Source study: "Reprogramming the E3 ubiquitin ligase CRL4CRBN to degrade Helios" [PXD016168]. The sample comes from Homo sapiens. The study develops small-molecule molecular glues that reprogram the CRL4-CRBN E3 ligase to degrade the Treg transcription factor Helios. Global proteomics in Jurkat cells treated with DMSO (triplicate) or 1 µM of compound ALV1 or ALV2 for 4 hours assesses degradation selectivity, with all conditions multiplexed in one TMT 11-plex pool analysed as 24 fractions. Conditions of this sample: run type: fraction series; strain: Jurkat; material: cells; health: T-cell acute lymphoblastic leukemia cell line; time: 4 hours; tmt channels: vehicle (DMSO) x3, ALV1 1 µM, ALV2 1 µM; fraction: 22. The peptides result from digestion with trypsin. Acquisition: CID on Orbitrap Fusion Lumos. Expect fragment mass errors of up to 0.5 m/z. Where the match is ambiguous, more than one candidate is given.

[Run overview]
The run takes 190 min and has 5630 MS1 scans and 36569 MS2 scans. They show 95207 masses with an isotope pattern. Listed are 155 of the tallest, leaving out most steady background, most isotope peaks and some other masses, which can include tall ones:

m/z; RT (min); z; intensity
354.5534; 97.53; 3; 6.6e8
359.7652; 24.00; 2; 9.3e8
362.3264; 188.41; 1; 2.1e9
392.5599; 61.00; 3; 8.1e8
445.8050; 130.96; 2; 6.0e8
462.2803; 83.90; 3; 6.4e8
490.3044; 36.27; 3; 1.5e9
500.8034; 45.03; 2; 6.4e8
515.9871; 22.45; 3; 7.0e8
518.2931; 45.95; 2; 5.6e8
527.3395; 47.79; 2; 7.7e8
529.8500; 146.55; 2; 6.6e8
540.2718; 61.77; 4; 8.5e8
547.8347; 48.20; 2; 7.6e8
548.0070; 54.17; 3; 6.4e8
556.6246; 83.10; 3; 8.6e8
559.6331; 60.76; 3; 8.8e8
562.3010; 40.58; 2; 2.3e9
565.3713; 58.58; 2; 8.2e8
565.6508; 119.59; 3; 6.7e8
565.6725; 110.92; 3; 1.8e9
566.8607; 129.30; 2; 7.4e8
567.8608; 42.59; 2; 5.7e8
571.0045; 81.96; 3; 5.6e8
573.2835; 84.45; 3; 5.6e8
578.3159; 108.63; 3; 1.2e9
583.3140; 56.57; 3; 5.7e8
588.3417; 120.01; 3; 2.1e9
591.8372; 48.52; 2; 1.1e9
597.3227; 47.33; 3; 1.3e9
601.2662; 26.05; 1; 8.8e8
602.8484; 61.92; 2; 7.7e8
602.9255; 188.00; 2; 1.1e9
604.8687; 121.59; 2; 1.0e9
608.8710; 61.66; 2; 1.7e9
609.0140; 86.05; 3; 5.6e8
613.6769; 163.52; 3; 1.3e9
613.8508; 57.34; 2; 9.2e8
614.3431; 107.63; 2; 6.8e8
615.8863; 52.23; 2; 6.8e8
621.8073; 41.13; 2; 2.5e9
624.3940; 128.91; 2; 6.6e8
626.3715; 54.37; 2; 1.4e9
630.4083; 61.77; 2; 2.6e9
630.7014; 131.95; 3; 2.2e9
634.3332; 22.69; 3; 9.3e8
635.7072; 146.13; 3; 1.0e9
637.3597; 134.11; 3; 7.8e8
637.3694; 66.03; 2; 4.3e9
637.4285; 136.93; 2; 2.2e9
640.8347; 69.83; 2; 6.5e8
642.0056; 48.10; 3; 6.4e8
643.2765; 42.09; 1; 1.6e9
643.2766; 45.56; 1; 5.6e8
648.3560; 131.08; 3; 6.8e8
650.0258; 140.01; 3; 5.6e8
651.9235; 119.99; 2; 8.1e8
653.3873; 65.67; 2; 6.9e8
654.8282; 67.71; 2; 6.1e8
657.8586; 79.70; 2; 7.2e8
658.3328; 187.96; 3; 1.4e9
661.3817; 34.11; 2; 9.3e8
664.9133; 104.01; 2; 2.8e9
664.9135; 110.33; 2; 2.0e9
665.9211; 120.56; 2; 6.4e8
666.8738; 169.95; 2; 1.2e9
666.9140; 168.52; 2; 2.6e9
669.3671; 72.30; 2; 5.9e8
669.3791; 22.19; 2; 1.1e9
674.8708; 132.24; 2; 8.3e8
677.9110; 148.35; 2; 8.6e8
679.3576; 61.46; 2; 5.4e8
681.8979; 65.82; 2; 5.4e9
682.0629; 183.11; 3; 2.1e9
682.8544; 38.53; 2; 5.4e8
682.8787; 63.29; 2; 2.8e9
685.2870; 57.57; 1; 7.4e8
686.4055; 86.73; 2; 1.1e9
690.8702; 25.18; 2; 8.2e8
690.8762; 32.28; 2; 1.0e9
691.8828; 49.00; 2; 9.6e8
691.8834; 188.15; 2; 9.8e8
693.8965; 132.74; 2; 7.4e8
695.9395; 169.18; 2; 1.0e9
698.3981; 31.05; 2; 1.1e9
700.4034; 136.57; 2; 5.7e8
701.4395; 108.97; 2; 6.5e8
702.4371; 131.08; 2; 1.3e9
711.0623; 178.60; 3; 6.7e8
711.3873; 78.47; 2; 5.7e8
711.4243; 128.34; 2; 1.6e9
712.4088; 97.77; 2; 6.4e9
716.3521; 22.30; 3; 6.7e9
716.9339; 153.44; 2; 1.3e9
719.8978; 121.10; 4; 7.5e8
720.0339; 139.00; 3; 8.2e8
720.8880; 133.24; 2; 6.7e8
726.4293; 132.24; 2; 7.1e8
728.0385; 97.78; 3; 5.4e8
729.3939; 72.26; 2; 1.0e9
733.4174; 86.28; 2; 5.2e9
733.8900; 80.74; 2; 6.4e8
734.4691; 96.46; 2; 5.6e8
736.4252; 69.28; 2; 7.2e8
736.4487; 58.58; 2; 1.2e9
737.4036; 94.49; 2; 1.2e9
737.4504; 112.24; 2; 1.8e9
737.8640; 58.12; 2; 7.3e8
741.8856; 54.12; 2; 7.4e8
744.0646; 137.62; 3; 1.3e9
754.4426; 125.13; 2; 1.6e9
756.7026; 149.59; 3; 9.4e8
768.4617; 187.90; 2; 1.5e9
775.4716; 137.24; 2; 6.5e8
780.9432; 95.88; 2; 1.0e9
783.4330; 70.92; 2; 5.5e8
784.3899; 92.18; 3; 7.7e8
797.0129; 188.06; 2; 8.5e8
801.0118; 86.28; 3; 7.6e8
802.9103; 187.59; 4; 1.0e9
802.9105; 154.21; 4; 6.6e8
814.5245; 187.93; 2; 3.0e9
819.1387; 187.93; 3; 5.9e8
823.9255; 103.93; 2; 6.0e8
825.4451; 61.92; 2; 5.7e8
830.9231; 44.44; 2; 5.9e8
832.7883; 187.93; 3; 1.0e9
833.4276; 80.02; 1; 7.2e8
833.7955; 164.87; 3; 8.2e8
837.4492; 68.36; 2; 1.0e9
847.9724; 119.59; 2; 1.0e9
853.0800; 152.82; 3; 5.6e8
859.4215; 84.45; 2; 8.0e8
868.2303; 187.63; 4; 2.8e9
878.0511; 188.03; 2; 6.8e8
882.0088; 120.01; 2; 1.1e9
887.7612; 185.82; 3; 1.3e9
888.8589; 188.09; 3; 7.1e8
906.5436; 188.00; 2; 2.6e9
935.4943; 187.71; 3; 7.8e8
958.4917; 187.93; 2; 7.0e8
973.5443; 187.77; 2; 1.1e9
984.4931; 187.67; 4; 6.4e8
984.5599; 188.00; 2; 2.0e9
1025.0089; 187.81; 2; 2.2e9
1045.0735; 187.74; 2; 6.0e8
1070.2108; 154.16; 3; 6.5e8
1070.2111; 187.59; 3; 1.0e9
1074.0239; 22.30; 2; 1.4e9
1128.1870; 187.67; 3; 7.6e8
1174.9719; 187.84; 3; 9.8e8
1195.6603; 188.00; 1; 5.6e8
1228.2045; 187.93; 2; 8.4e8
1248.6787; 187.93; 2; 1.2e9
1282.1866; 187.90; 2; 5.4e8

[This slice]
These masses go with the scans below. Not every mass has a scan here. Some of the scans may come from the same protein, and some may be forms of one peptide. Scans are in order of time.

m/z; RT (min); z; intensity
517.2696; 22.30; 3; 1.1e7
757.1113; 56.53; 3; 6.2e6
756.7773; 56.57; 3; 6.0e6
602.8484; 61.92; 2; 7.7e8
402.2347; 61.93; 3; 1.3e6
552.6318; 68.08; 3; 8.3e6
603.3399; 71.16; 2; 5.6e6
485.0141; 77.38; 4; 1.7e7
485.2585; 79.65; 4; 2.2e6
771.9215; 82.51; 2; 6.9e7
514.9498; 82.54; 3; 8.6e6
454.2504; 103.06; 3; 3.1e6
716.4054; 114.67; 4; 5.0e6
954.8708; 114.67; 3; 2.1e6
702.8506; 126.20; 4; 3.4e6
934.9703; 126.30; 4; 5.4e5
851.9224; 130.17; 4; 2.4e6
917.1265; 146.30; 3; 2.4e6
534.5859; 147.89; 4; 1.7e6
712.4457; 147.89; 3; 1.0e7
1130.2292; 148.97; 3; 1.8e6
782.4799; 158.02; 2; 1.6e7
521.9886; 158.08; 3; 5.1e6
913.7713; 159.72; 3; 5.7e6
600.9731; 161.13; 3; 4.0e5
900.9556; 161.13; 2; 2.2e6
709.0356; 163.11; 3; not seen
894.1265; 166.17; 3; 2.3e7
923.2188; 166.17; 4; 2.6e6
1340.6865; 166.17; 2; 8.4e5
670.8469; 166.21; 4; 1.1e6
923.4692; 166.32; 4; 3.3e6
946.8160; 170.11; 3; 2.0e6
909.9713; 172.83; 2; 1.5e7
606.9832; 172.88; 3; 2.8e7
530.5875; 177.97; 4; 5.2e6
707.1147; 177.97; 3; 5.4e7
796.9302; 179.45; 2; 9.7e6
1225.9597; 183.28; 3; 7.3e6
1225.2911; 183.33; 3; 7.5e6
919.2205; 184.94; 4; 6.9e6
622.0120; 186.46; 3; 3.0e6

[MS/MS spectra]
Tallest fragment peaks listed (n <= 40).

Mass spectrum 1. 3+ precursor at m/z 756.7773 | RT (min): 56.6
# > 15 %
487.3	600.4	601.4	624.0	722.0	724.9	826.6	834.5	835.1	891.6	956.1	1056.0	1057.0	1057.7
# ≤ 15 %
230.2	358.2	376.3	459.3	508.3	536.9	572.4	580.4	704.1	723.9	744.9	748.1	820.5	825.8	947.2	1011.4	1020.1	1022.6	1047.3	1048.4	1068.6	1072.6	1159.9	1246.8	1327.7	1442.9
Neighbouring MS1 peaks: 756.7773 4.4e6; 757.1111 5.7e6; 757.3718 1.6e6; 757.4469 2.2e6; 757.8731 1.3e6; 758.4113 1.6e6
Potential peptides: {"[TMT6plex]-QELPEPVSSGGK[TMT6plex]PQK[TMT6plex]": "99%"}
Source protein: Protein FAM193B (FAM193B, Q96PV7)
Ions assigned:
376.3  y1+
601.4  y3+
508.3  y5++
1072.6  y6+
536.9  y6++
1159.9  y7+
580.4  y7++
1246.8  y8+
624.0  y8++
1442.9  y10+
722.0  y10++
835.1  y12++
891.6  y13++
956.1  y14++
358.2  b1+
487.3  b2+
600.4  b3+
826.6  b5+
1022.6  b7+
834.5  b12++
459.3  a2+
572.4  a3+
947.2  b14++ or y14-H2O++

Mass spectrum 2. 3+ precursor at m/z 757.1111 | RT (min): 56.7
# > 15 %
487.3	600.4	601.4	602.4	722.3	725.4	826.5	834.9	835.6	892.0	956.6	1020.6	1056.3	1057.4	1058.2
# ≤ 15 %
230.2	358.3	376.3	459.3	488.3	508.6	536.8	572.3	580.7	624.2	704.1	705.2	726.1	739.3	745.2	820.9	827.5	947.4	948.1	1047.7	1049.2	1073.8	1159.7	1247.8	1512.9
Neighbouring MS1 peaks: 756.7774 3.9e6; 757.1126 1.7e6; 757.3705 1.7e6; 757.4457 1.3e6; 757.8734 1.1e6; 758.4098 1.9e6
Potential peptides: {"[TMT6plex]-QELPEPVSSGGK[TMT6plex]PQK[TMT6plex] picked at isotope +1": "85%", "[TMT6plex]-QELPEPVSSGGK[TMT6plex]PQ[Deamidated]K[TMT6plex]": "15%"}
Either deamidation, or the instrument picked a heavier isotope.
Source protein: Protein FAM193B (FAM193B, Q96PV7)
Ions assigned (best match):
376.3  y1+
601.4  y3+
508.6  y5++
536.8  y6++
1159.7  y7+
580.7  y7++
624.2  y8++
722.3  y10++
892.0  y13++
358.3  b1+
487.3  b2+
600.4  b3+
826.5  b5+
459.3  a2+
572.3  a3+
834.9  b12++ or y12++
947.4  b14++ or y14-H2O++
488.3  b2+ isotope
602.4  y3+ isotope
827.5  b5+ isotope

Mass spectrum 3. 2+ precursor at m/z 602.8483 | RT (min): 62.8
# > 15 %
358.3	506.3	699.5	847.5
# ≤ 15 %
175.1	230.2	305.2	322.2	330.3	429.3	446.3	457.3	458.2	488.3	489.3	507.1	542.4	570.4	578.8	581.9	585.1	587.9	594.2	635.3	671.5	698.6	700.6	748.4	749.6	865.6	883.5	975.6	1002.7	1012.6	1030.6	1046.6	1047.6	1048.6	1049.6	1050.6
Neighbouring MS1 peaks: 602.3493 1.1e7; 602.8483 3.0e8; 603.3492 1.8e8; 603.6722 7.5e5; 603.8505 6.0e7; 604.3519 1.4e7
Potential peptides: {"[TMT6plex]-QVLEPSFR": "99%"}
Source protein: Elongation factor 1-gamma (EEF1G, P26641)
Ions assigned:
175.1  y1+
322.2  y2+
506.3  y4+
635.3  y5+
748.4  y6+
847.5  y7+
358.3  b1+
457.3  b2+
570.4  b3+
699.5  b4+
883.5  b6+
1030.6  b7+
488.3  y4-H2O+
489.3  y4-NH3+
865.6  b6-H2O+
1012.6  b7-H2O+
330.3  a1+
429.3  a2+
542.4  a3+
671.5  a4+
1002.7  a7+
594.2  p-H2O++
458.2  b2+ isotope
507.1  y4+ isotope
700.6  b4+ isotope
749.6  y6+ isotope

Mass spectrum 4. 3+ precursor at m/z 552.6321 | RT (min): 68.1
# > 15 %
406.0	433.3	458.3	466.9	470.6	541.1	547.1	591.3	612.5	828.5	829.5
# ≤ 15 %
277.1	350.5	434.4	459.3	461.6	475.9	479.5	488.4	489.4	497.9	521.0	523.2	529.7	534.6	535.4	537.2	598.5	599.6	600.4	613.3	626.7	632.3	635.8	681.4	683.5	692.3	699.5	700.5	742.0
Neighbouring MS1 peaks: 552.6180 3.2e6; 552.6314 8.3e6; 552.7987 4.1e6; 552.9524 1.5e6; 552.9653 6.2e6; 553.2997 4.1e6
Potential peptides: {"[TMT6plex]-LDPGSE[Dehydrated]ETQTLVR": "30%", "[TMT6plex]-LDPGSEETQT[Dehydrated]LVR": "20%", "[TMT6plex]-LDPGS[Dehydrated]EETQTLVR": "15%", "[TMT6plex]-LDPGSEE[Dehydrated]TQTLVR": "10%"}
Positional isomers that this scan does not fully resolve.
Source protein: Elongation factor 1-gamma (EEF1G, P26641), if the peptide is right
Ions assigned (best match):
488.4  y4+
479.5  y8++
458.3  b2+
612.5  b4+
699.5  b5+
406.0  b6++
521.0  b8++
598.5  y5-H2O+
700.5  y6-NH3+
828.5  y7-H2O+
681.4  b5-H2O+
470.6  b7++ or y8-H2O++
547.1  p-H2O+++
459.3  b2+ isotope

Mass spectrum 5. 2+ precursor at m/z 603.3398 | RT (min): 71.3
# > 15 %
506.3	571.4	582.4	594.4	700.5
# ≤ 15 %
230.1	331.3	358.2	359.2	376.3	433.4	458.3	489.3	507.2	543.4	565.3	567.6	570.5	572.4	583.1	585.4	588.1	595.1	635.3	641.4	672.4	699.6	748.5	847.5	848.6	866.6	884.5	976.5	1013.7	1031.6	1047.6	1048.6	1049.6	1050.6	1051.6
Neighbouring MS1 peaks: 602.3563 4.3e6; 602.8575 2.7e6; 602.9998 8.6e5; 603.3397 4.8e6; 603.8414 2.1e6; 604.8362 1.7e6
Relative to scan 3, the neutral mass is about 0.98 Da heavier. The peaks in common include scan 3's y4+, y5+, y6+ and y7+.
Potential peptides: {"[TMT6plex]-Q[Deamidated]VLEPSFR": "99%"}
Source protein: Elongation factor 1-gamma (EEF1G, P26641)
Ions assigned:
506.3  y4+
635.3  y5+
748.5  y6+
847.5  y7+
359.2  b1+
458.3  b2+
571.4  b3+
700.5  b4+
884.5  b6+
1031.6  b7+
489.3  y4-NH3+
866.6  b6-H2O+
1013.7  b7-H2O+
331.3  a1+
543.4  a3+
672.4  a4+
594.4  p-H2O++
507.2  y4+ isotope
572.4  b3+ isotope
848.6  y7+ isotope

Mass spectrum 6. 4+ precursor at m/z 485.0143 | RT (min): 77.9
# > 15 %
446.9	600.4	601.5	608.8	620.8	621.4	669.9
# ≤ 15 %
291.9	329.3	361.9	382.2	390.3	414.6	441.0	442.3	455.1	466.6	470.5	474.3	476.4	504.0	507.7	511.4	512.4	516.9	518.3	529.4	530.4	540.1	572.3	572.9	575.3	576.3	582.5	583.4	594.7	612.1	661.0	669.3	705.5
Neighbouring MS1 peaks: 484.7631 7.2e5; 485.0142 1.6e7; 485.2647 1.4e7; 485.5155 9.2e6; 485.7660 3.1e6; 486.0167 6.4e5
Potential peptides: {"[TMT6plex]-VLSAPPHFHFGQTNR": "99%"}
Source protein: Elongation factor 1-gamma (EEF1G, P26641)
Ions assigned:
390.3  y3+
518.3  y4+
575.3  y5+
620.8  y10++
669.3  y11++
446.9  y11+++
329.3  b1+
442.3  b2+
529.4  b3+
600.4  b4+
608.8  b9++
511.4  b3-H2O+
582.5  b4-H2O+
512.4  b3-H2O+ isotope
530.4  b3+ isotope
576.3  y5+ isotope
583.4  b4-H2O+ isotope
601.5  b4+ isotope

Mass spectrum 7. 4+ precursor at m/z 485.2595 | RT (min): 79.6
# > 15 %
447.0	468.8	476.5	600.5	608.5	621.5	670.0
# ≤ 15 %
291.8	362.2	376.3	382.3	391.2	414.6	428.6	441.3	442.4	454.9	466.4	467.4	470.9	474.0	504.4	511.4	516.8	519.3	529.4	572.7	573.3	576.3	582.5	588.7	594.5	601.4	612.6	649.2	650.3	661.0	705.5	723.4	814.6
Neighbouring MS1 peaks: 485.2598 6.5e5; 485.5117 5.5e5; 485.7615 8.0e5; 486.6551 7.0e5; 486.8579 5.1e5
Compared with scan 6, the neutral mass is about 0.98 Da heavier. The peaks in common include that scan's b3+, b4+, b9++ and y11+++.
Potential peptides: {"[TMT6plex]-VLSAPPHFHFGQTN[Deamidated]R": "85%", "[TMT6plex]-VLSAPPHFHFGQ[Deamidated]TNR": "10%"}
Positional isomers that this scan does not fully resolve.
Source protein: Elongation factor 1-gamma (EEF1G, P26641)
Ions assigned (best match):
391.2  y3+
519.3  y4+
576.3  y5+
723.4  y6+
504.4  y8++
572.7  y9++
621.5  y10++
670.0  y11++
447.0  y11+++
529.4  b3+
600.5  b4+
466.4  b7++
608.5  b9++
474.0  b11+++
511.4  b3-H2O+
582.5  b4-H2O+
601.4  b4+ isotope

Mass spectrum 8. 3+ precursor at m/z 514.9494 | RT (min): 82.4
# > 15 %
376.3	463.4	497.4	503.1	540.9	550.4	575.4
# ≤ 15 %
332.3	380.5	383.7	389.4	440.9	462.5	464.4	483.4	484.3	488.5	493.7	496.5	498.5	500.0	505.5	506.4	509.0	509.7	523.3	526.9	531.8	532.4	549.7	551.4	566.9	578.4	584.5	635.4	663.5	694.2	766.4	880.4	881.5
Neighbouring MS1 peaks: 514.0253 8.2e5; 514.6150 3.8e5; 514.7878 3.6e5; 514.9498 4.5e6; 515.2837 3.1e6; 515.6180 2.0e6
Potential peptides: {"[TMT6plex]-SFGGGMNLSSK[TMT6plex]": "99%"}
Source protein: Mitochondrial-processing peptidase subunit beta (PMPCB, O75439)
Ions assigned:
376.3  y1+
463.4  y2+
550.4  y3+
663.5  y4+
389.4  y5++
483.4  y7++
635.4  b5+
766.4  b6+
383.7  b6++
880.4  b7+
440.9  b7++
497.4  b8++
584.5  b10++
380.5  y5-H2O++
488.5  b8-H2O++
575.4  b10-H2O++
509.0  p-H2O+++
551.4  y3+ isotope
881.5  b7+ isotope

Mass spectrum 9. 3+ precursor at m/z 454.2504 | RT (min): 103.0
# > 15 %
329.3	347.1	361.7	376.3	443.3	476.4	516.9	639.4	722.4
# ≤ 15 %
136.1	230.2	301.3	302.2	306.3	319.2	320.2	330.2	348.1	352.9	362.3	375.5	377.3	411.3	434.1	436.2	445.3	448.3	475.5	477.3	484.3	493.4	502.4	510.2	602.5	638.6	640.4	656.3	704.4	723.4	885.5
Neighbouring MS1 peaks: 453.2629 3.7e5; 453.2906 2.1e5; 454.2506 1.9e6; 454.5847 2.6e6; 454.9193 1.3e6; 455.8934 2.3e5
Potential peptides: {"[TMT6plex]-M[Oxidation]LFSTC[Carbamidomethyl]K[TMT6plex]": "90%"}
Source protein: Peroxisomal carnitine O-octanoyltransferase (CROT, Q9UKG9)
Ions assigned:
376.3  y1+
319.2  y3++ or b3++
448.3  p-H2O+++

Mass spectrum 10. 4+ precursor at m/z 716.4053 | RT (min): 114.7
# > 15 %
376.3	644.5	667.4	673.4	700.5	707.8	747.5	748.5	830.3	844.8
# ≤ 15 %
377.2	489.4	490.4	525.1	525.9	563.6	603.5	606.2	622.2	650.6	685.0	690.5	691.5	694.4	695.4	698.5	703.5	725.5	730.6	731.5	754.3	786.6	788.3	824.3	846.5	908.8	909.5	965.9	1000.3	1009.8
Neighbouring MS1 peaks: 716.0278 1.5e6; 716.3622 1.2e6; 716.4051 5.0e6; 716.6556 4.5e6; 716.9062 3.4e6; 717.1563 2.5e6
Potential peptides: {"[TMT6plex]-K[TMT6plex]LPTSASVGC[Carbamidomethyl]DIQNSVGSNIK[TMT6plex]": "99%"}
Source protein: Zinc finger protein 644 (ZNF644, Q9H582)
Ions assigned:
376.3  y1+
489.4  y2+
603.5  y3+
690.5  y4+
747.5  y5+
846.5  y6+
700.5  b2+
650.6  b9++
788.3  b11++
844.8  b12++
908.8  b13++
673.4  y4-NH3+
377.2  y1+ isotope
490.4  y2+ isotope
748.5  y5+ isotope

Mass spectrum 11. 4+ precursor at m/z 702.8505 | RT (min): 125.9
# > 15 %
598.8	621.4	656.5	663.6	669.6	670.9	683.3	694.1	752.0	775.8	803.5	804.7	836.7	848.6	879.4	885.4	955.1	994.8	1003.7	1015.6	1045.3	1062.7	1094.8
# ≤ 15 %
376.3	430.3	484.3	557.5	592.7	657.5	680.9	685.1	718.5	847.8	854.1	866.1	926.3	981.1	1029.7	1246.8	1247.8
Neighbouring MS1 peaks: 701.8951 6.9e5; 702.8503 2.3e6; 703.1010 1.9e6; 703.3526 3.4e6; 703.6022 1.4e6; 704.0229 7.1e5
Potential peptides: {"[TMT6plex]-SLPEFPDSGFHSSLTEQVHSLQH": "99%"}
Source protein: Centrosomal protein of 97 kDa (CEP97, Q8IW35)
Ions assigned:
484.3  y4+
621.4  y5+
848.6  y7+
683.3  y12++
752.0  y13++
854.1  y15++
598.8  y16+++
955.1  y17++
1003.7  y18++
669.6  y18+++
718.5  y19+++
1246.8  y22++
430.3  b2+
656.5  b4+
803.5  b5+
1015.6  b7+
866.1  b14++
981.1  b16++
1045.3  b17++
1094.8  b18++
775.8  b19+++
885.4  b22+++
657.5  b4+ isotope
804.7  b5+ isotope

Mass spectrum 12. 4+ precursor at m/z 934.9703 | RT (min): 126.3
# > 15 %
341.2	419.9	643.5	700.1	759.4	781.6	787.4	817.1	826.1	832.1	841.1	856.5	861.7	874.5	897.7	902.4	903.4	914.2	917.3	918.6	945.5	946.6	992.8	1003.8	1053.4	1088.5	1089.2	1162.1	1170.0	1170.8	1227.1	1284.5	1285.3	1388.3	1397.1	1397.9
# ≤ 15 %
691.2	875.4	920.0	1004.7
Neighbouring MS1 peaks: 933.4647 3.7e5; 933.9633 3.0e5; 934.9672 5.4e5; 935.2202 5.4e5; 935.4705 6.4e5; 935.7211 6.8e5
Potential peptides: {"[TMT6plex]-SN[Ammonia-loss]GTNTSAPQDIYAVNGIAFHPVHGTLATVGSDGR": "35%", "[TMT6plex]-SNGTN[Ammonia-loss]TSAPQDIYAVNGIAFHPVHGTLATVGSDGR": "35%"}
Positional isomers that this scan does not fully resolve.
Source protein: mRNA export factor RAE1 (RAE1, P78406), if the peptide is right
Ions assigned (best match):
691.2  y7+
826.1  y16++
861.7  y17++
1003.8  y20++
1053.4  y21++
1088.5  y22++
1170.0  y23++
1227.1  y24++
1397.1  y27++
787.4  b6+
874.5  b7+
945.5  b8+
643.5  b11++
700.1  b12++
781.6  b13++
902.4  b24+++
992.8  b27+++
856.5  b7-H2O+
759.4  a6+
817.1  b14++ or y16-H2O++
1284.5  y25++ or b23++

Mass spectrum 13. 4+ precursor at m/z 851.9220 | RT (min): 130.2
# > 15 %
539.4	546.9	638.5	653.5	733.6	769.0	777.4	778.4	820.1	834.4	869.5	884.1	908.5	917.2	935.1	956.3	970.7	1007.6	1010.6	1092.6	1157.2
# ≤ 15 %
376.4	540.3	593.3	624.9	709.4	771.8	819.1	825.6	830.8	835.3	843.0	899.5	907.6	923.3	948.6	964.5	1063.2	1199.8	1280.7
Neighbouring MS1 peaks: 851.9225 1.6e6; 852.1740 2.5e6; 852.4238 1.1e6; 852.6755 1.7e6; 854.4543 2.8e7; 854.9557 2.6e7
Potential peptides: {"[TMT6plex]-VGM[Oxidation]GC[Carbamidomethyl]GSIC[Carbamidomethyl]ITQEVMAC[Carbamidomethyl]GRPQGTAVYK[TMT6plex]": "99%"}
Source protein: Inosine-5'-monophosphate dehydrogenase 1 (IMPDH1, P20839)
Ions assigned:
376.4  y1+
539.4  y2+
638.5  y3+
709.4  y4+
1092.6  y8+
546.9  y8++
624.9  y9++
653.5  y10++
733.6  y11++
769.0  y12++
834.4  y13++
884.1  y14++
948.6  y15++
1063.2  y17++
1199.8  y19++
1007.6  b8+
1280.7  b10+
820.1  b13++
869.5  b14++
935.1  b15++
970.7  b16++
1157.2  b19++
825.6  y13-H2O++
540.3  y2+ isotope

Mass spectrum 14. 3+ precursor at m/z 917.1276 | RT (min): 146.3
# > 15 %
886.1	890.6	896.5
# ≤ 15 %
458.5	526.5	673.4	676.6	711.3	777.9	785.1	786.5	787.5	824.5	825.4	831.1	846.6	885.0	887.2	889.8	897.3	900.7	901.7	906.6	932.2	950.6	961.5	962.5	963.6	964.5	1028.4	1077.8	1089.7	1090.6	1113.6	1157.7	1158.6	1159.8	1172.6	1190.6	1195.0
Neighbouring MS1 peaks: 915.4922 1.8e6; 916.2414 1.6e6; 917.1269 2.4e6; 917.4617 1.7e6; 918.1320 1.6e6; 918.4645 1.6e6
Potential peptides: {"[TMT6plex]-SQLDLELEIENM[Oxidation]GAHLNAYTSR": "90%"}
Source protein: Mitochondrial-processing peptidase subunit beta (PMPCB, O75439)
Ions assigned:
526.5  y4+
711.3  y6+
824.5  y7+
961.5  y8+
1089.7  y10+
673.4  b4+
786.5  b5+
1157.7  b8+
831.1  b12++
886.1  b14-H2O++

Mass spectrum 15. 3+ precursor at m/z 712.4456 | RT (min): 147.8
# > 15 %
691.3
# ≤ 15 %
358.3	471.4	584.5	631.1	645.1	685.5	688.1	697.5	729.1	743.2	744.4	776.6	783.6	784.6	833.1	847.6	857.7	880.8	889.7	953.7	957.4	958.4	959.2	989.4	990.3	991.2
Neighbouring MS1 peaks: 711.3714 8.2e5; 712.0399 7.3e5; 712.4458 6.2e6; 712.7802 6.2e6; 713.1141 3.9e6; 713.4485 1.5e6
Potential peptides: {"[TMT6plex]-QLLLSFK[TMT6plex]PVM[Oxidation]QK[TMT6plex]": "90%"}
Source protein: Eukaryotic translation initiation factor 4 gamma 2 (EIF4G2, P78344)
Ions assigned:
847.6  y5+
889.7  y11++
645.1  b7++

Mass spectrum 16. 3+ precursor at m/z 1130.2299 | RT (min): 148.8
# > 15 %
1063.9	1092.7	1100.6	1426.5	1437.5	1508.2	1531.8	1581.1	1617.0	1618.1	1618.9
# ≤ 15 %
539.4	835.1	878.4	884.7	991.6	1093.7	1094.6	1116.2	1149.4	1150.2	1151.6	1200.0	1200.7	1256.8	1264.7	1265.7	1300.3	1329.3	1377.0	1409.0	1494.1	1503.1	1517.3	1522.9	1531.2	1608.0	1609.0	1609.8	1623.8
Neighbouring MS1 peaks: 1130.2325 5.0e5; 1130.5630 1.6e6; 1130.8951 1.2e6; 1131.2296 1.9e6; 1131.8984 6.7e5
Against scan 13, the neutral mass is about 15.99 Da lighter. The peaks in common include that scan's y2+, y8+ and y19++. Moved by the same mass, divided by the ion's charge: scan 13's b8+ to 991.6, b10+ to 1264.7, b19++ to 1149.4.
Potential peptides: {"[TMT6plex]-VGMGC[Carbamidomethyl]GSIC[Carbamidomethyl]ITQEVMAC[Carbamidomethyl]GRPQGTAVYK[TMT6plex]": "90%"}
Source protein: Inosine-5'-monophosphate dehydrogenase 1 (IMPDH1, P20839)
Ions assigned:
539.4  y2+
1092.7  y8+
1200.0  y19++
1531.2  y26++
878.4  b7+
991.6  b8+
1151.6  b9+
1264.7  b10+
1149.4  b19++
1093.7  y8+ isotope

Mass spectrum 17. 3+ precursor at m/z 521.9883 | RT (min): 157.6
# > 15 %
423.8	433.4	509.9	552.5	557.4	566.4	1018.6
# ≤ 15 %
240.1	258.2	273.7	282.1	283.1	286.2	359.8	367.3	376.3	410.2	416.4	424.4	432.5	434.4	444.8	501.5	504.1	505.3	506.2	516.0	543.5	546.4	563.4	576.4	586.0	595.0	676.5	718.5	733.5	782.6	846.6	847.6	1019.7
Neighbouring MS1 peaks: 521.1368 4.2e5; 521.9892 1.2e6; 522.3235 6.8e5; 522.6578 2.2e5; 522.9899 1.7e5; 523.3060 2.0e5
Potential peptides: {"[TMT6plex]-YGLIGLN[Deamidated]GIGK[TMT6plex]": "95%"}
Source protein: ATP-binding cassette sub-family F member 2 (ABCF2, Q9UG63)
Ions assigned:
376.3  y1+
433.4  y2+
546.4  y3+
273.7  y3++
718.5  y5+
359.8  y5++
444.8  y7++
563.4  b3+
676.5  b4+
733.5  b5+
846.6  b6+
423.8  b6++
1018.6  b8+
509.9  b8++
566.4  b9++
595.0  b10++
557.4  b9-H2O++
586.0  b10-H2O++
516.0  p-H2O+++
434.4  y2+ isotope
847.6  b6+ isotope
1019.7  b8+ isotope

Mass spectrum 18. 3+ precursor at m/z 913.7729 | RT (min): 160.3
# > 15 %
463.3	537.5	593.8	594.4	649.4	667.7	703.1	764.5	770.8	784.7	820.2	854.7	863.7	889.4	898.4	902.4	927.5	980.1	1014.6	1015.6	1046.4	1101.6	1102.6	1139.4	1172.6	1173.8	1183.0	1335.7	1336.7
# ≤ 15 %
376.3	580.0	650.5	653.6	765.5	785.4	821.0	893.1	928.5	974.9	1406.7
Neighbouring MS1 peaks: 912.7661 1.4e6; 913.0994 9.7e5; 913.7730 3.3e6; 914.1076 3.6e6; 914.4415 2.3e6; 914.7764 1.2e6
Potential peptides: {"[TMT6plex]-C[Carbamidomethyl]FNHNGNIFAYASSYDWSK[TMT6plex]": "99%"}
Source protein: mRNA export factor RAE1 (RAE1, P78406)
Ions assigned:
376.3  y1+
463.3  y2+
649.4  y3+
764.5  y4+
927.5  y5+
1014.6  y6+
1101.6  y7+
1172.6  y8+
1335.7  y9+
1406.7  y10+
902.4  b5+
537.5  b7++
593.8  b8++
667.7  b9++
703.1  b10++
784.7  b11++
820.2  b12++
863.7  b13++
1046.4  b16++
1139.4  b17++
1183.0  b18++
854.7  b13-H2O++
1173.8  b18-H2O++
650.5  y3+ isotope
765.5  y4+ isotope
928.5  y5+ isotope
1015.6  y6+ isotope
1102.6  y7+ isotope

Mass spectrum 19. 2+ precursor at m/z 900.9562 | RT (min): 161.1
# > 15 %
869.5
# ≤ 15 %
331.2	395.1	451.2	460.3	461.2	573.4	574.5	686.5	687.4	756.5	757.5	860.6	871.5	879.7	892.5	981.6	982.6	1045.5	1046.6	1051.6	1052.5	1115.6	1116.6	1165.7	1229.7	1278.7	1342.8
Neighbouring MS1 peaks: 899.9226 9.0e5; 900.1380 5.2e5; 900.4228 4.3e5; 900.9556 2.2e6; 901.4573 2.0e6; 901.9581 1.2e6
Potential peptides: {"[TMT6plex]-DDILPM[Oxidation]DLGTFYR": "90%"}
Source protein: Autophagy-related protein 13 (ATG13, O75143)
Ions assigned:
756.5  y6+
871.5  y7+
1115.6  y9+
460.3  b2+
573.4  b3+
686.5  b4+
1045.5  b7+
461.2  b2+ isotope

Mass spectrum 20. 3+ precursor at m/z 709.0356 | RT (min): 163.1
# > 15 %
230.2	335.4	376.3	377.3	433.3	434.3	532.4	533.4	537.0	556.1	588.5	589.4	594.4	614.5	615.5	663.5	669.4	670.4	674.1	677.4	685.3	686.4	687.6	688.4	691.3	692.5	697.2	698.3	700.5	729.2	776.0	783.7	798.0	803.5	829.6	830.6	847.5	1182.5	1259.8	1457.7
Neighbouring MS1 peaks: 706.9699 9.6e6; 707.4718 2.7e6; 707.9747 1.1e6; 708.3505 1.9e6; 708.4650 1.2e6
Potential peptides: {"[TMT6plex]-EYFSWE[Dehydrated]GAFQHVGK[TMT6plex]": "70%", "[TMT6plex]-EYFS[Dehydrated]WEGAFQHVGK[TMT6plex]": "10%"}
Positional isomers that this scan does not fully resolve.
Source protein: Elongation factor 1-gamma (EEF1G, P26641), if the peptide is right
Ions assigned (best match):
376.3  y1+
433.3  y2+
532.4  y3+
669.4  y4+
537.0  y8++
685.3  y10++
556.1  b7++
335.4  y4++ or b3++
729.2  y11++ or b10++
377.3  y1+ isotope
434.3  y2+ isotope
533.4  y3+ isotope

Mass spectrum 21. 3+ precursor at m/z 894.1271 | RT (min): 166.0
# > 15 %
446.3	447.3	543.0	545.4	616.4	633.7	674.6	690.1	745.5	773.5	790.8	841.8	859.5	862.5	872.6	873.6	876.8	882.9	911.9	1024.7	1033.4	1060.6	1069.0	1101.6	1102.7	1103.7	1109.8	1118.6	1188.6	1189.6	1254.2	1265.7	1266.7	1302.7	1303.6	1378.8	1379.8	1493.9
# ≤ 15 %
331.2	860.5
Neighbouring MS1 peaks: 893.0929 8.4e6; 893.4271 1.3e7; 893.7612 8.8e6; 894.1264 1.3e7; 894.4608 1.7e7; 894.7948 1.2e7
Potential peptides: {"[TMT6plex]-LTETVVTEYLNSGNANEAVN[Deamidated]GVR": "95%"}
Source protein: Eukaryotic translation initiation factor 4 gamma 2 (EIF4G2, P78344)
Ions assigned:
331.2  y3+
446.3  y4+
545.4  y5+
616.4  y6+
745.5  y7+
859.5  y8+
1101.6  y11+
1188.6  y12+
1302.7  y13+
674.6  b4+
773.5  b5+
872.6  b6+
1102.7  b8+
1265.7  b9+
1378.8  b10+
690.1  b10++
790.8  b12++
911.9  b15++
1033.4  b17++
1069.0  b18++
447.3  y4+ isotope
860.5  y8+ isotope
873.6  b6+ isotope
1103.7  b8+ isotope
1189.6  y12+ isotope
1266.7  b9+ isotope
1303.6  y13+ isotope
1379.8  b10+ isotope

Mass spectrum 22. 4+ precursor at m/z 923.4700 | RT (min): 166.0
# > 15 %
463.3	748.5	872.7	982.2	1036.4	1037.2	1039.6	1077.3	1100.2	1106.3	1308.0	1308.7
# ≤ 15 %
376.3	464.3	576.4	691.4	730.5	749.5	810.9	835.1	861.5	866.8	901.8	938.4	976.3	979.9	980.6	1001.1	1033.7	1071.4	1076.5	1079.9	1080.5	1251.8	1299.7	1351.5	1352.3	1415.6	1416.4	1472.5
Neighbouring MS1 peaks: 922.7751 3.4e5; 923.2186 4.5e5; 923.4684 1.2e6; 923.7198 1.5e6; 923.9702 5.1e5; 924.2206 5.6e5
Potential peptides: {"[TMT6plex]-AM[Oxidation]EQIN[Deamidated]SC[Carbamidomethyl]TALQHLDLSDNNISQIGDLSK[TMT6plex]": "35%", "[TMT6plex]-AM[Oxidation]EQINSC[Carbamidomethyl]TALQHLDLSDNNISQIGDLSK[TMT6plex] picked at isotope +1": "35%", "[TMT6plex]-AM[Oxidation]EQ[Deamidated]INSC[Carbamidomethyl]TALQHLDLSDNNISQIGDLSK[TMT6plex]": "10%", "[TMT6plex]-AM[Oxidation]EQINSC[Carbamidomethyl]TALQ[Deamidated]HLDLSDNNISQIGDLSK[TMT6plex]": "5%"}
Either deamidation, or the instrument picked a heavier isotope.
Source protein: Centrosomal protein of 97 kDa (CEP97, Q8IW35)
Ions assigned (best match):
376.3  y1+
463.3  y2+
576.4  y3+
691.4  y4+
748.5  y5+
861.5  y6+
979.9  b15++
1036.4  b16++
1079.9  b17++
1251.8  b20++
1308.0  b21++
1351.5  b22++
1415.6  b23++
1472.5  b24++
730.5  y5-H2O+
1071.4  b17-H2O++ or b17-NH3++
464.3  y2+ isotope
749.5  y5+ isotope

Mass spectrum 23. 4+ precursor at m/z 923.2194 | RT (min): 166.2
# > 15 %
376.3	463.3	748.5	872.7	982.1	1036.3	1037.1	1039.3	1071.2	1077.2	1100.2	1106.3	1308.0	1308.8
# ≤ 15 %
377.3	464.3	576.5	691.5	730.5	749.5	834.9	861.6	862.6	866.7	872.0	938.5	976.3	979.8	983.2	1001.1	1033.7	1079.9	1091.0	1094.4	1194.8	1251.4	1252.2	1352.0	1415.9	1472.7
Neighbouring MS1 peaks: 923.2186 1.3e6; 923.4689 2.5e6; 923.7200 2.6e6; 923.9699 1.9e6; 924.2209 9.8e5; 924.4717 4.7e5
Potential peptides: {"[TMT6plex]-AM[Oxidation]EQINSC[Carbamidomethyl]TALQHLDLSDNNISQIGDLSK[TMT6plex]": "90%"}
Source protein: Centrosomal protein of 97 kDa (CEP97, Q8IW35)
Ions assigned:
376.3  y1+
463.3  y2+
576.5  y3+
691.5  y4+
748.5  y5+
861.6  y6+
979.8  b15++
1036.3  b16++
1079.9  b17++
1251.4  b20++
1308.0  b21++
730.5  y5-H2O+
377.3  y1+ isotope
464.3  y2+ isotope
749.5  y5+ isotope

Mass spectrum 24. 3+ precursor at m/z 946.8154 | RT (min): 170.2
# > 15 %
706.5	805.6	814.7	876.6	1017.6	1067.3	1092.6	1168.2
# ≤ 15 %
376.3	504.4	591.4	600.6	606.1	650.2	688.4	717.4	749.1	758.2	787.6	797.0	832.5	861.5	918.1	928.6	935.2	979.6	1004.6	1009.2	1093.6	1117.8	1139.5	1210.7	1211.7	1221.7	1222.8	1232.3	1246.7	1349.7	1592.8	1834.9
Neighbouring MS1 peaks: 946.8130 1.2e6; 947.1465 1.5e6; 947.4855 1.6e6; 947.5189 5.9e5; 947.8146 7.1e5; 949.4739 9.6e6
Potential peptides: {"[TMT6plex]-MQEVDFLEQNEELQAVDSQK[TMT6plex]": "99%"}
Source protein: Zinc finger protein 644 (ZNF644, Q9H582)
Ions assigned:
376.3  y1+
504.4  y2+
591.4  y3+
706.5  y4+
805.6  y5+
876.6  y6+
1004.6  y7+
1117.8  y8+
1246.7  y9+
717.4  b4+
832.5  b5+
979.6  b6+
1092.6  b7+
1221.7  b8+
1349.7  b9+
1592.8  b11+
797.0  b11++
861.5  b12++
1834.9  b13+
918.1  b13++
1017.6  b15++
1067.3  b16++
1168.2  b18++
1232.3  b19++
787.6  y5-H2O+
1093.6  b7+ isotope
1222.8  b8+ isotope

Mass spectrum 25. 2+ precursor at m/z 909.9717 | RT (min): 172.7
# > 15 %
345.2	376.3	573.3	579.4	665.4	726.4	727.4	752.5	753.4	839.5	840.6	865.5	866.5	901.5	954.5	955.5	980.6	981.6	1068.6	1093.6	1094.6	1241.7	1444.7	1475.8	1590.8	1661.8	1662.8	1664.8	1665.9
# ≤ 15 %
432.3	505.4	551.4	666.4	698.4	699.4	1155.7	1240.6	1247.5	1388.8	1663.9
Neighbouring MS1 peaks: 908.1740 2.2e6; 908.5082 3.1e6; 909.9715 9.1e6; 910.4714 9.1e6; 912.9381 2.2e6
Potential peptides: {"[TMT6plex]-DSFFLDLSC[Carbamidomethyl]EK[TMT6plex]": "99%"}
Source protein: Nuclear valosin-containing protein-like (NVL, O15381)
Ions assigned:
376.3  y1+
505.4  y2+
665.4  y3+
752.5  y4+
865.5  y5+
980.6  y6+
1093.6  y7+
1240.6  y8+
345.2  b1+
432.3  b2+
579.4  b3+
726.4  b4+
839.5  b5+
954.5  b6+
551.4  a3+
698.4  a4+
666.4  y3+ isotope
727.4  b4+ isotope
753.4  y4+ isotope

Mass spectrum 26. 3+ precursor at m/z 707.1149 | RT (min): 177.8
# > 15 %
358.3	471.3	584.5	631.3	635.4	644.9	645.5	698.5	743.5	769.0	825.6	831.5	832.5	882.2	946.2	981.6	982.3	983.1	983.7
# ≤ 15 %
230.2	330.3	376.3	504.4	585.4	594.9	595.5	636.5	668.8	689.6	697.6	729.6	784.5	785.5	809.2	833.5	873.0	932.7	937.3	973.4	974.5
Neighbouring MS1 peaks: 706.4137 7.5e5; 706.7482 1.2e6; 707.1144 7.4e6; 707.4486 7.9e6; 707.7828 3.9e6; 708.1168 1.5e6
Potential peptides: {"[TMT6plex]-QLLLSFK[TMT6plex]PVMQK[TMT6plex]": "99%"}
Source protein: Eukaryotic translation initiation factor 4 gamma 2 (EIF4G2, P78344)
Ions assigned:
376.3  y1+
504.4  y2+
635.4  y3+
831.5  y5+
594.9  y6++
668.8  y7++
358.3  b1+
471.3  b2+
584.5  b3+
697.6  b4+
784.5  b5+
644.9  b7++
743.5  b9++
330.3  a1+
585.4  b3+ isotope
636.5  y3+ isotope
832.5  y5+ isotope

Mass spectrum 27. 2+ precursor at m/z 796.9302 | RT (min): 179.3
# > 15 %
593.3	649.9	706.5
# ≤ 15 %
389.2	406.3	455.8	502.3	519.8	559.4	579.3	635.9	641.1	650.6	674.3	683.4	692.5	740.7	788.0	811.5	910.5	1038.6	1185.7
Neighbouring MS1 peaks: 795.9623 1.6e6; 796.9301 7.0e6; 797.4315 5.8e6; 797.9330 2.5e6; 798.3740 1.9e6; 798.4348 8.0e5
Potential peptides: {"[TMT6plex]-LTDDHVQFLIY": "99%"}
Source protein: Mitogen-activated protein kinase 14 (MAPK14, Q16539)
Ions assigned:
683.4  y5+
559.4  b3+
674.3  b4+
811.5  b5+
910.5  b6+
1038.6  b7+
519.8  b7++
1185.7  b8+
593.3  b8++
649.9  b9++
706.5  b10++
788.0  p-H2O++

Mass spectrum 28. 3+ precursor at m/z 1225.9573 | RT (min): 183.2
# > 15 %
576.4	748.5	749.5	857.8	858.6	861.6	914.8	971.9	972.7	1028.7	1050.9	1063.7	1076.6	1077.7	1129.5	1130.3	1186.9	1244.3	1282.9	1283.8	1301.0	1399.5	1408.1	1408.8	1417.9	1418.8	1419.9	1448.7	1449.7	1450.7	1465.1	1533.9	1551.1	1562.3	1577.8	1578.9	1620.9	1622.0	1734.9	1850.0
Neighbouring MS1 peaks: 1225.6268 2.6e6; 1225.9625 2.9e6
Potential peptides: {"[TMT6plex]-AMEQIN[Deamidated]SC[Carbamidomethyl]TALQHLDLSDNNISQIGDLSK[TMT6plex] picked at isotope +1": "55%", "[TMT6plex]-AMEQINSC[Carbamidomethyl]TALQ[Deamidated]HLDLSDNNISQIGDLSK[TMT6plex] picked at isotope +1": "15%", "[TMT6plex]-AMEQ[Deamidated]INSC[Carbamidomethyl]TALQHLDLSDNNISQIGDLSK[TMT6plex] picked at isotope +1": "15%"}
Source protein: Centrosomal protein of 97 kDa (CEP97, Q8IW35)
Ions assigned (best match):
576.4  y3+
748.5  y5+
861.6  y6+
1076.6  y8+
1417.9  y11+
1449.7  b11+
1577.8  b12+
914.8  b14++
971.9  b15++
1028.7  b16++
1129.5  b18++
1186.9  b19++
1408.1  b23++
1077.7  y8+ isotope
1450.7  b11+ isotope
1578.9  b12+ isotope

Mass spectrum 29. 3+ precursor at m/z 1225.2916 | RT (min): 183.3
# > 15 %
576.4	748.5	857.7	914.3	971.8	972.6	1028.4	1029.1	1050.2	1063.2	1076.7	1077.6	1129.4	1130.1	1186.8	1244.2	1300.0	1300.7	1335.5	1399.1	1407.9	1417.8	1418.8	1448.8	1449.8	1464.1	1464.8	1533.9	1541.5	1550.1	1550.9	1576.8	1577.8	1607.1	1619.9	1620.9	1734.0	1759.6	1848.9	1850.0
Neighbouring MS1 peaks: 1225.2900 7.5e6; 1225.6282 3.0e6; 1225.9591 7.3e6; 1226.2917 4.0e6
Compared with scan 23, this peptide measures about 16.00 Da lighter. Recurring here: that scan's y3+ and y5+. Shifted by that mass, divided by the ion's charge: scan 23's b15++ to 971.8, b16++ to 1028.4, b21++ to 1300.0.
Potential peptides: {"[TMT6plex]-AMEQINSC[Carbamidomethyl]TALQHLDLSDNNISQIGDLSK[TMT6plex]": "90%"}
Source protein: Centrosomal protein of 97 kDa (CEP97, Q8IW35)
Ions assigned:
576.4  y3+
748.5  y5+
1076.7  y8+
1417.8  y11+
1619.9  y13+
1335.5  b10+
1448.8  b11+
1576.8  b12+
857.7  b13++
914.3  b14++
971.8  b15++
1028.4  b16++
1129.4  b18++
1300.0  b21++
1464.1  b24++
1550.1  b26++
1077.6  y8+ isotope
1620.9  y13+ isotope

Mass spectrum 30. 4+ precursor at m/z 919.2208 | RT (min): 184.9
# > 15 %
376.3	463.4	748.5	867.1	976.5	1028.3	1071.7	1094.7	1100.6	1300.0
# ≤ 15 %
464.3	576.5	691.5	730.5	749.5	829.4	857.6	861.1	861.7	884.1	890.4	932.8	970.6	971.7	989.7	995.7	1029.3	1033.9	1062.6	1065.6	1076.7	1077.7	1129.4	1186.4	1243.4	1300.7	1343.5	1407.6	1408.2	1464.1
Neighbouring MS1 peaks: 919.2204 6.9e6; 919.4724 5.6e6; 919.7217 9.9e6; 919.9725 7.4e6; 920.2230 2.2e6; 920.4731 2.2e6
Same neutral mass as scan 29, at another charge, but 2 min later. Recurring here: scan 29's b13++, b16++, b21++, y3+, y5+ and y8+.
Potential peptides: {"[TMT6plex]-AMEQINSC[Carbamidomethyl]TALQHLDLSDNNISQIGDLSK[TMT6plex]": "99%"}
Source protein: Centrosomal protein of 97 kDa (CEP97, Q8IW35)
Ions assigned:
376.3  y1+
463.4  y2+
576.5  y3+
691.5  y4+
748.5  y5+
861.7  y6+
989.7  y7+
1076.7  y8+
867.1  y14++
857.6  b13++
1028.3  b16++
1071.7  b17++
1186.4  b19++
1243.4  b20++
1300.0  b21++
1343.5  b22++
1407.6  b23++
730.5  y5-H2O+
1062.6  b17-H2O++
464.3  y2+ isotope
749.5  y5+ isotope
1077.7  y8+ isotope

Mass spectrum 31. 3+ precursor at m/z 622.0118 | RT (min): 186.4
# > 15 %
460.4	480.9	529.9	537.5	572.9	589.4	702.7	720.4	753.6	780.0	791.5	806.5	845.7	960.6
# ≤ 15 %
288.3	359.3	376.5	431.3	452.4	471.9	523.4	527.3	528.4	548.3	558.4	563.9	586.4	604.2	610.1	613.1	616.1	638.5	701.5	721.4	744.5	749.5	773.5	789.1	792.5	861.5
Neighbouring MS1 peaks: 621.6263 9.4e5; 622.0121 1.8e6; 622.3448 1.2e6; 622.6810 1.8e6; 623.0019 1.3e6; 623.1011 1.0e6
Potential peptides: {"[TMT6plex]-TLTGFGPGLAMETALR": "99%"}
Source protein: Mediator of RNA polymerase II transcription subunit 13 (MED13, Q9UHV7)
Ions assigned:
288.3  y2+
359.3  y3+
460.4  y4+
589.4  y5+
720.4  y6+
791.5  y7+
529.9  y10++
558.4  y11++
749.5  b5+
806.5  b6+
960.6  b8+
480.9  b8++
537.5  b9++
572.9  b10++
638.5  b11++
753.6  b13++
789.1  b14++
845.7  b15++
773.5  y7-H2O+
527.3  b3-H2O+
471.9  b8-H2O++
563.9  b10-H2O++
744.5  b13-H2O++
780.0  b14-H2O++
616.1  p-H2O+++
721.4  y6+ isotope
792.5  y7+ isotope

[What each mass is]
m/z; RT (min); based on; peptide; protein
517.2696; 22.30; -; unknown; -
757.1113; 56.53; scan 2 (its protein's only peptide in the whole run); [TMT6plex]-QELPEPVSSGGK[TMT6plex]PQK[TMT6plex] picked at isotope +1; FAM193B (rests on one peptide)
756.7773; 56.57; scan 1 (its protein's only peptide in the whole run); [TMT6plex]-QELPEPVSSGGK[TMT6plex]PQK[TMT6plex]; FAM193B (rests on one peptide)
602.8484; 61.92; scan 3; [TMT6plex]-QVLEPSFR; EEF1G
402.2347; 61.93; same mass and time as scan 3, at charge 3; [TMT6plex]-QVLEPSFR; EEF1G
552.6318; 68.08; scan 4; [TMT6plex]-LDPGSE[Dehydrated]ETQTLVR (only a guess); EEF1G, if the peptide is right
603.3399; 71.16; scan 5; [TMT6plex]-Q[Deamidated]VLEPSFR; EEF1G
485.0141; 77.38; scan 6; [TMT6plex]-VLSAPPHFHFGQTNR; EEF1G
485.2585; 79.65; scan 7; [TMT6plex]-VLSAPPHFHFGQTN[Deamidated]R (site uncertain); EEF1G
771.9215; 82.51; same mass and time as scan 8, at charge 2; [TMT6plex]-SFGGGMNLSSK[TMT6plex]; PMPCB
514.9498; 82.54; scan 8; [TMT6plex]-SFGGGMNLSSK[TMT6plex]; PMPCB
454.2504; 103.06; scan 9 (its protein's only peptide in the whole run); [TMT6plex]-M[Oxidation]LFSTC[Carbamidomethyl]K[TMT6plex]; CROT (rests on one peptide)
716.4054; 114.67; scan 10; [TMT6plex]-K[TMT6plex]LPTSASVGC[Carbamidomethyl]DIQNSVGSNIK[TMT6plex]; ZNF644
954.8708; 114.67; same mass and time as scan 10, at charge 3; [TMT6plex]-K[TMT6plex]LPTSASVGC[Carbamidomethyl]DIQNSVGSNIK[TMT6plex]; ZNF644
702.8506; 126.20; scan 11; [TMT6plex]-SLPEFPDSGFHSSLTEQVHSLQH; CEP97
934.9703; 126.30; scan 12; [TMT6plex]-SN[Ammonia-loss]GTNTSAPQDIYAVNGIAFHPVHGTLATVGSDGR (only a guess); RAE1, if the peptide is right
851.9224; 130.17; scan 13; [TMT6plex]-VGM[Oxidation]GC[Carbamidomethyl]GSIC[Carbamidomethyl]ITQEVMAC[Carbamidomethyl]GRPQGTAVYK[TMT6plex]; IMPDH1
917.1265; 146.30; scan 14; [TMT6plex]-SQLDLELEIENM[Oxidation]GAHLNAYTSR; PMPCB
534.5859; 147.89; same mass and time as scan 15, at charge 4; [TMT6plex]-QLLLSFK[TMT6plex]PVM[Oxidation]QK[TMT6plex]; EIF4G2
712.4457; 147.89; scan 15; [TMT6plex]-QLLLSFK[TMT6plex]PVM[Oxidation]QK[TMT6plex]; EIF4G2
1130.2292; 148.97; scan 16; [TMT6plex]-VGMGC[Carbamidomethyl]GSIC[Carbamidomethyl]ITQEVMAC[Carbamidomethyl]GRPQGTAVYK[TMT6plex]; IMPDH1
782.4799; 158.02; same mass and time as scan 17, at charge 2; [TMT6plex]-YGLIGLN[Deamidated]GIGK[TMT6plex]; ABCF2
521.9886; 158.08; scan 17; [TMT6plex]-YGLIGLN[Deamidated]GIGK[TMT6plex]; ABCF2
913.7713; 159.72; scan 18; [TMT6plex]-C[Carbamidomethyl]FNHNGNIFAYASSYDWSK[TMT6plex]; RAE1
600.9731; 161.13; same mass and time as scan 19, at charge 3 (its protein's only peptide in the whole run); [TMT6plex]-DDILPM[Oxidation]DLGTFYR; ATG13 (rests on one peptide)
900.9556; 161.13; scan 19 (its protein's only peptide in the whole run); [TMT6plex]-DDILPM[Oxidation]DLGTFYR; ATG13 (rests on one peptide)
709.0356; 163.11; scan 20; [TMT6plex]-EYFSWE[Dehydrated]GAFQHVGK[TMT6plex] (uncertain); EEF1G, if the peptide is right
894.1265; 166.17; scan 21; [TMT6plex]-LTETVVTEYLNSGNANEAVN[Deamidated]GVR; EIF4G2
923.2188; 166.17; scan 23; [TMT6plex]-AM[Oxidation]EQINSC[Carbamidomethyl]TALQHLDLSDNNISQIGDLSK[TMT6plex]; CEP97
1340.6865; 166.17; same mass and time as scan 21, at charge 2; [TMT6plex]-LTETVVTEYLNSGNANEAVN[Deamidated]GVR; EIF4G2
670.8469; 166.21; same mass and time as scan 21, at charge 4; [TMT6plex]-LTETVVTEYLNSGNANEAVN[Deamidated]GVR; EIF4G2
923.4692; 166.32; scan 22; [TMT6plex]-AM[Oxidation]EQIN[Deamidated]SC[Carbamidomethyl]TALQHLDLSDNNISQIGDLSK[TMT6plex] (uncertain); CEP97
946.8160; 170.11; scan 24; [TMT6plex]-MQEVDFLEQNEELQAVDSQK[TMT6plex]; ZNF644
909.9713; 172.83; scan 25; [TMT6plex]-DSFFLDLSC[Carbamidomethyl]EK[TMT6plex]; NVL
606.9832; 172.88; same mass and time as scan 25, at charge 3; [TMT6plex]-DSFFLDLSC[Carbamidomethyl]EK[TMT6plex]; NVL
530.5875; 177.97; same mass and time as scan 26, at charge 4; [TMT6plex]-QLLLSFK[TMT6plex]PVMQK[TMT6plex]; EIF4G2
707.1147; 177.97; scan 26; [TMT6plex]-QLLLSFK[TMT6plex]PVMQK[TMT6plex]; EIF4G2
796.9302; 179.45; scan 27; [TMT6plex]-LTDDHVQFLIY; MAPK14
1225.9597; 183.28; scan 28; [TMT6plex]-AMEQIN[Deamidated]SC[Carbamidomethyl]TALQHLDLSDNNISQIGDLSK[TMT6plex] picked at isotope +1 (uncertain); CEP97
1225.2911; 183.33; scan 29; [TMT6plex]-AMEQINSC[Carbamidomethyl]TALQHLDLSDNNISQIGDLSK[TMT6plex]; CEP97
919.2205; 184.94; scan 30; [TMT6plex]-AMEQINSC[Carbamidomethyl]TALQHLDLSDNNISQIGDLSK[TMT6plex]; CEP97
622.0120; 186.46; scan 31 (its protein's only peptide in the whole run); [TMT6plex]-TLTGFGPGLAMETALR; MED13 (rests on one peptide)

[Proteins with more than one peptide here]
- Scans 3, 5, 6 and 7: 2 peptides of Elongation factor 1-gamma (EEF1G, P26641). These scans cover residues 31-45 and 174-181 of its 437 residues. Scans 4 and 20 may belong here too.
- Scans 8 and 14: 2 peptides of Mitochondrial-processing peptidase subunit beta (PMPCB, O75439). These scans cover residues 115-136 and 326-336 of its 489 residues.
- Scans 10 and 24: 2 peptides of Zinc finger protein 644 (ZNF644, Q9H582). These scans cover residues 193-213 and 320-339 of its 1327 residues.
- Scans 11, 22, 23, 28, 29 and 30: 2 peptides of Centrosomal protein of 97 kDa (CEP97, Q8IW35). These scans cover residues 116-144 and 694-716 of its 865 residues.
- Scans 15, 21 and 26: 2 peptides of Eukaryotic translation initiation factor 4 gamma 2 (EIF4G2, P78344). These scans cover residues 547-569 and 807-818 of its 907 residues.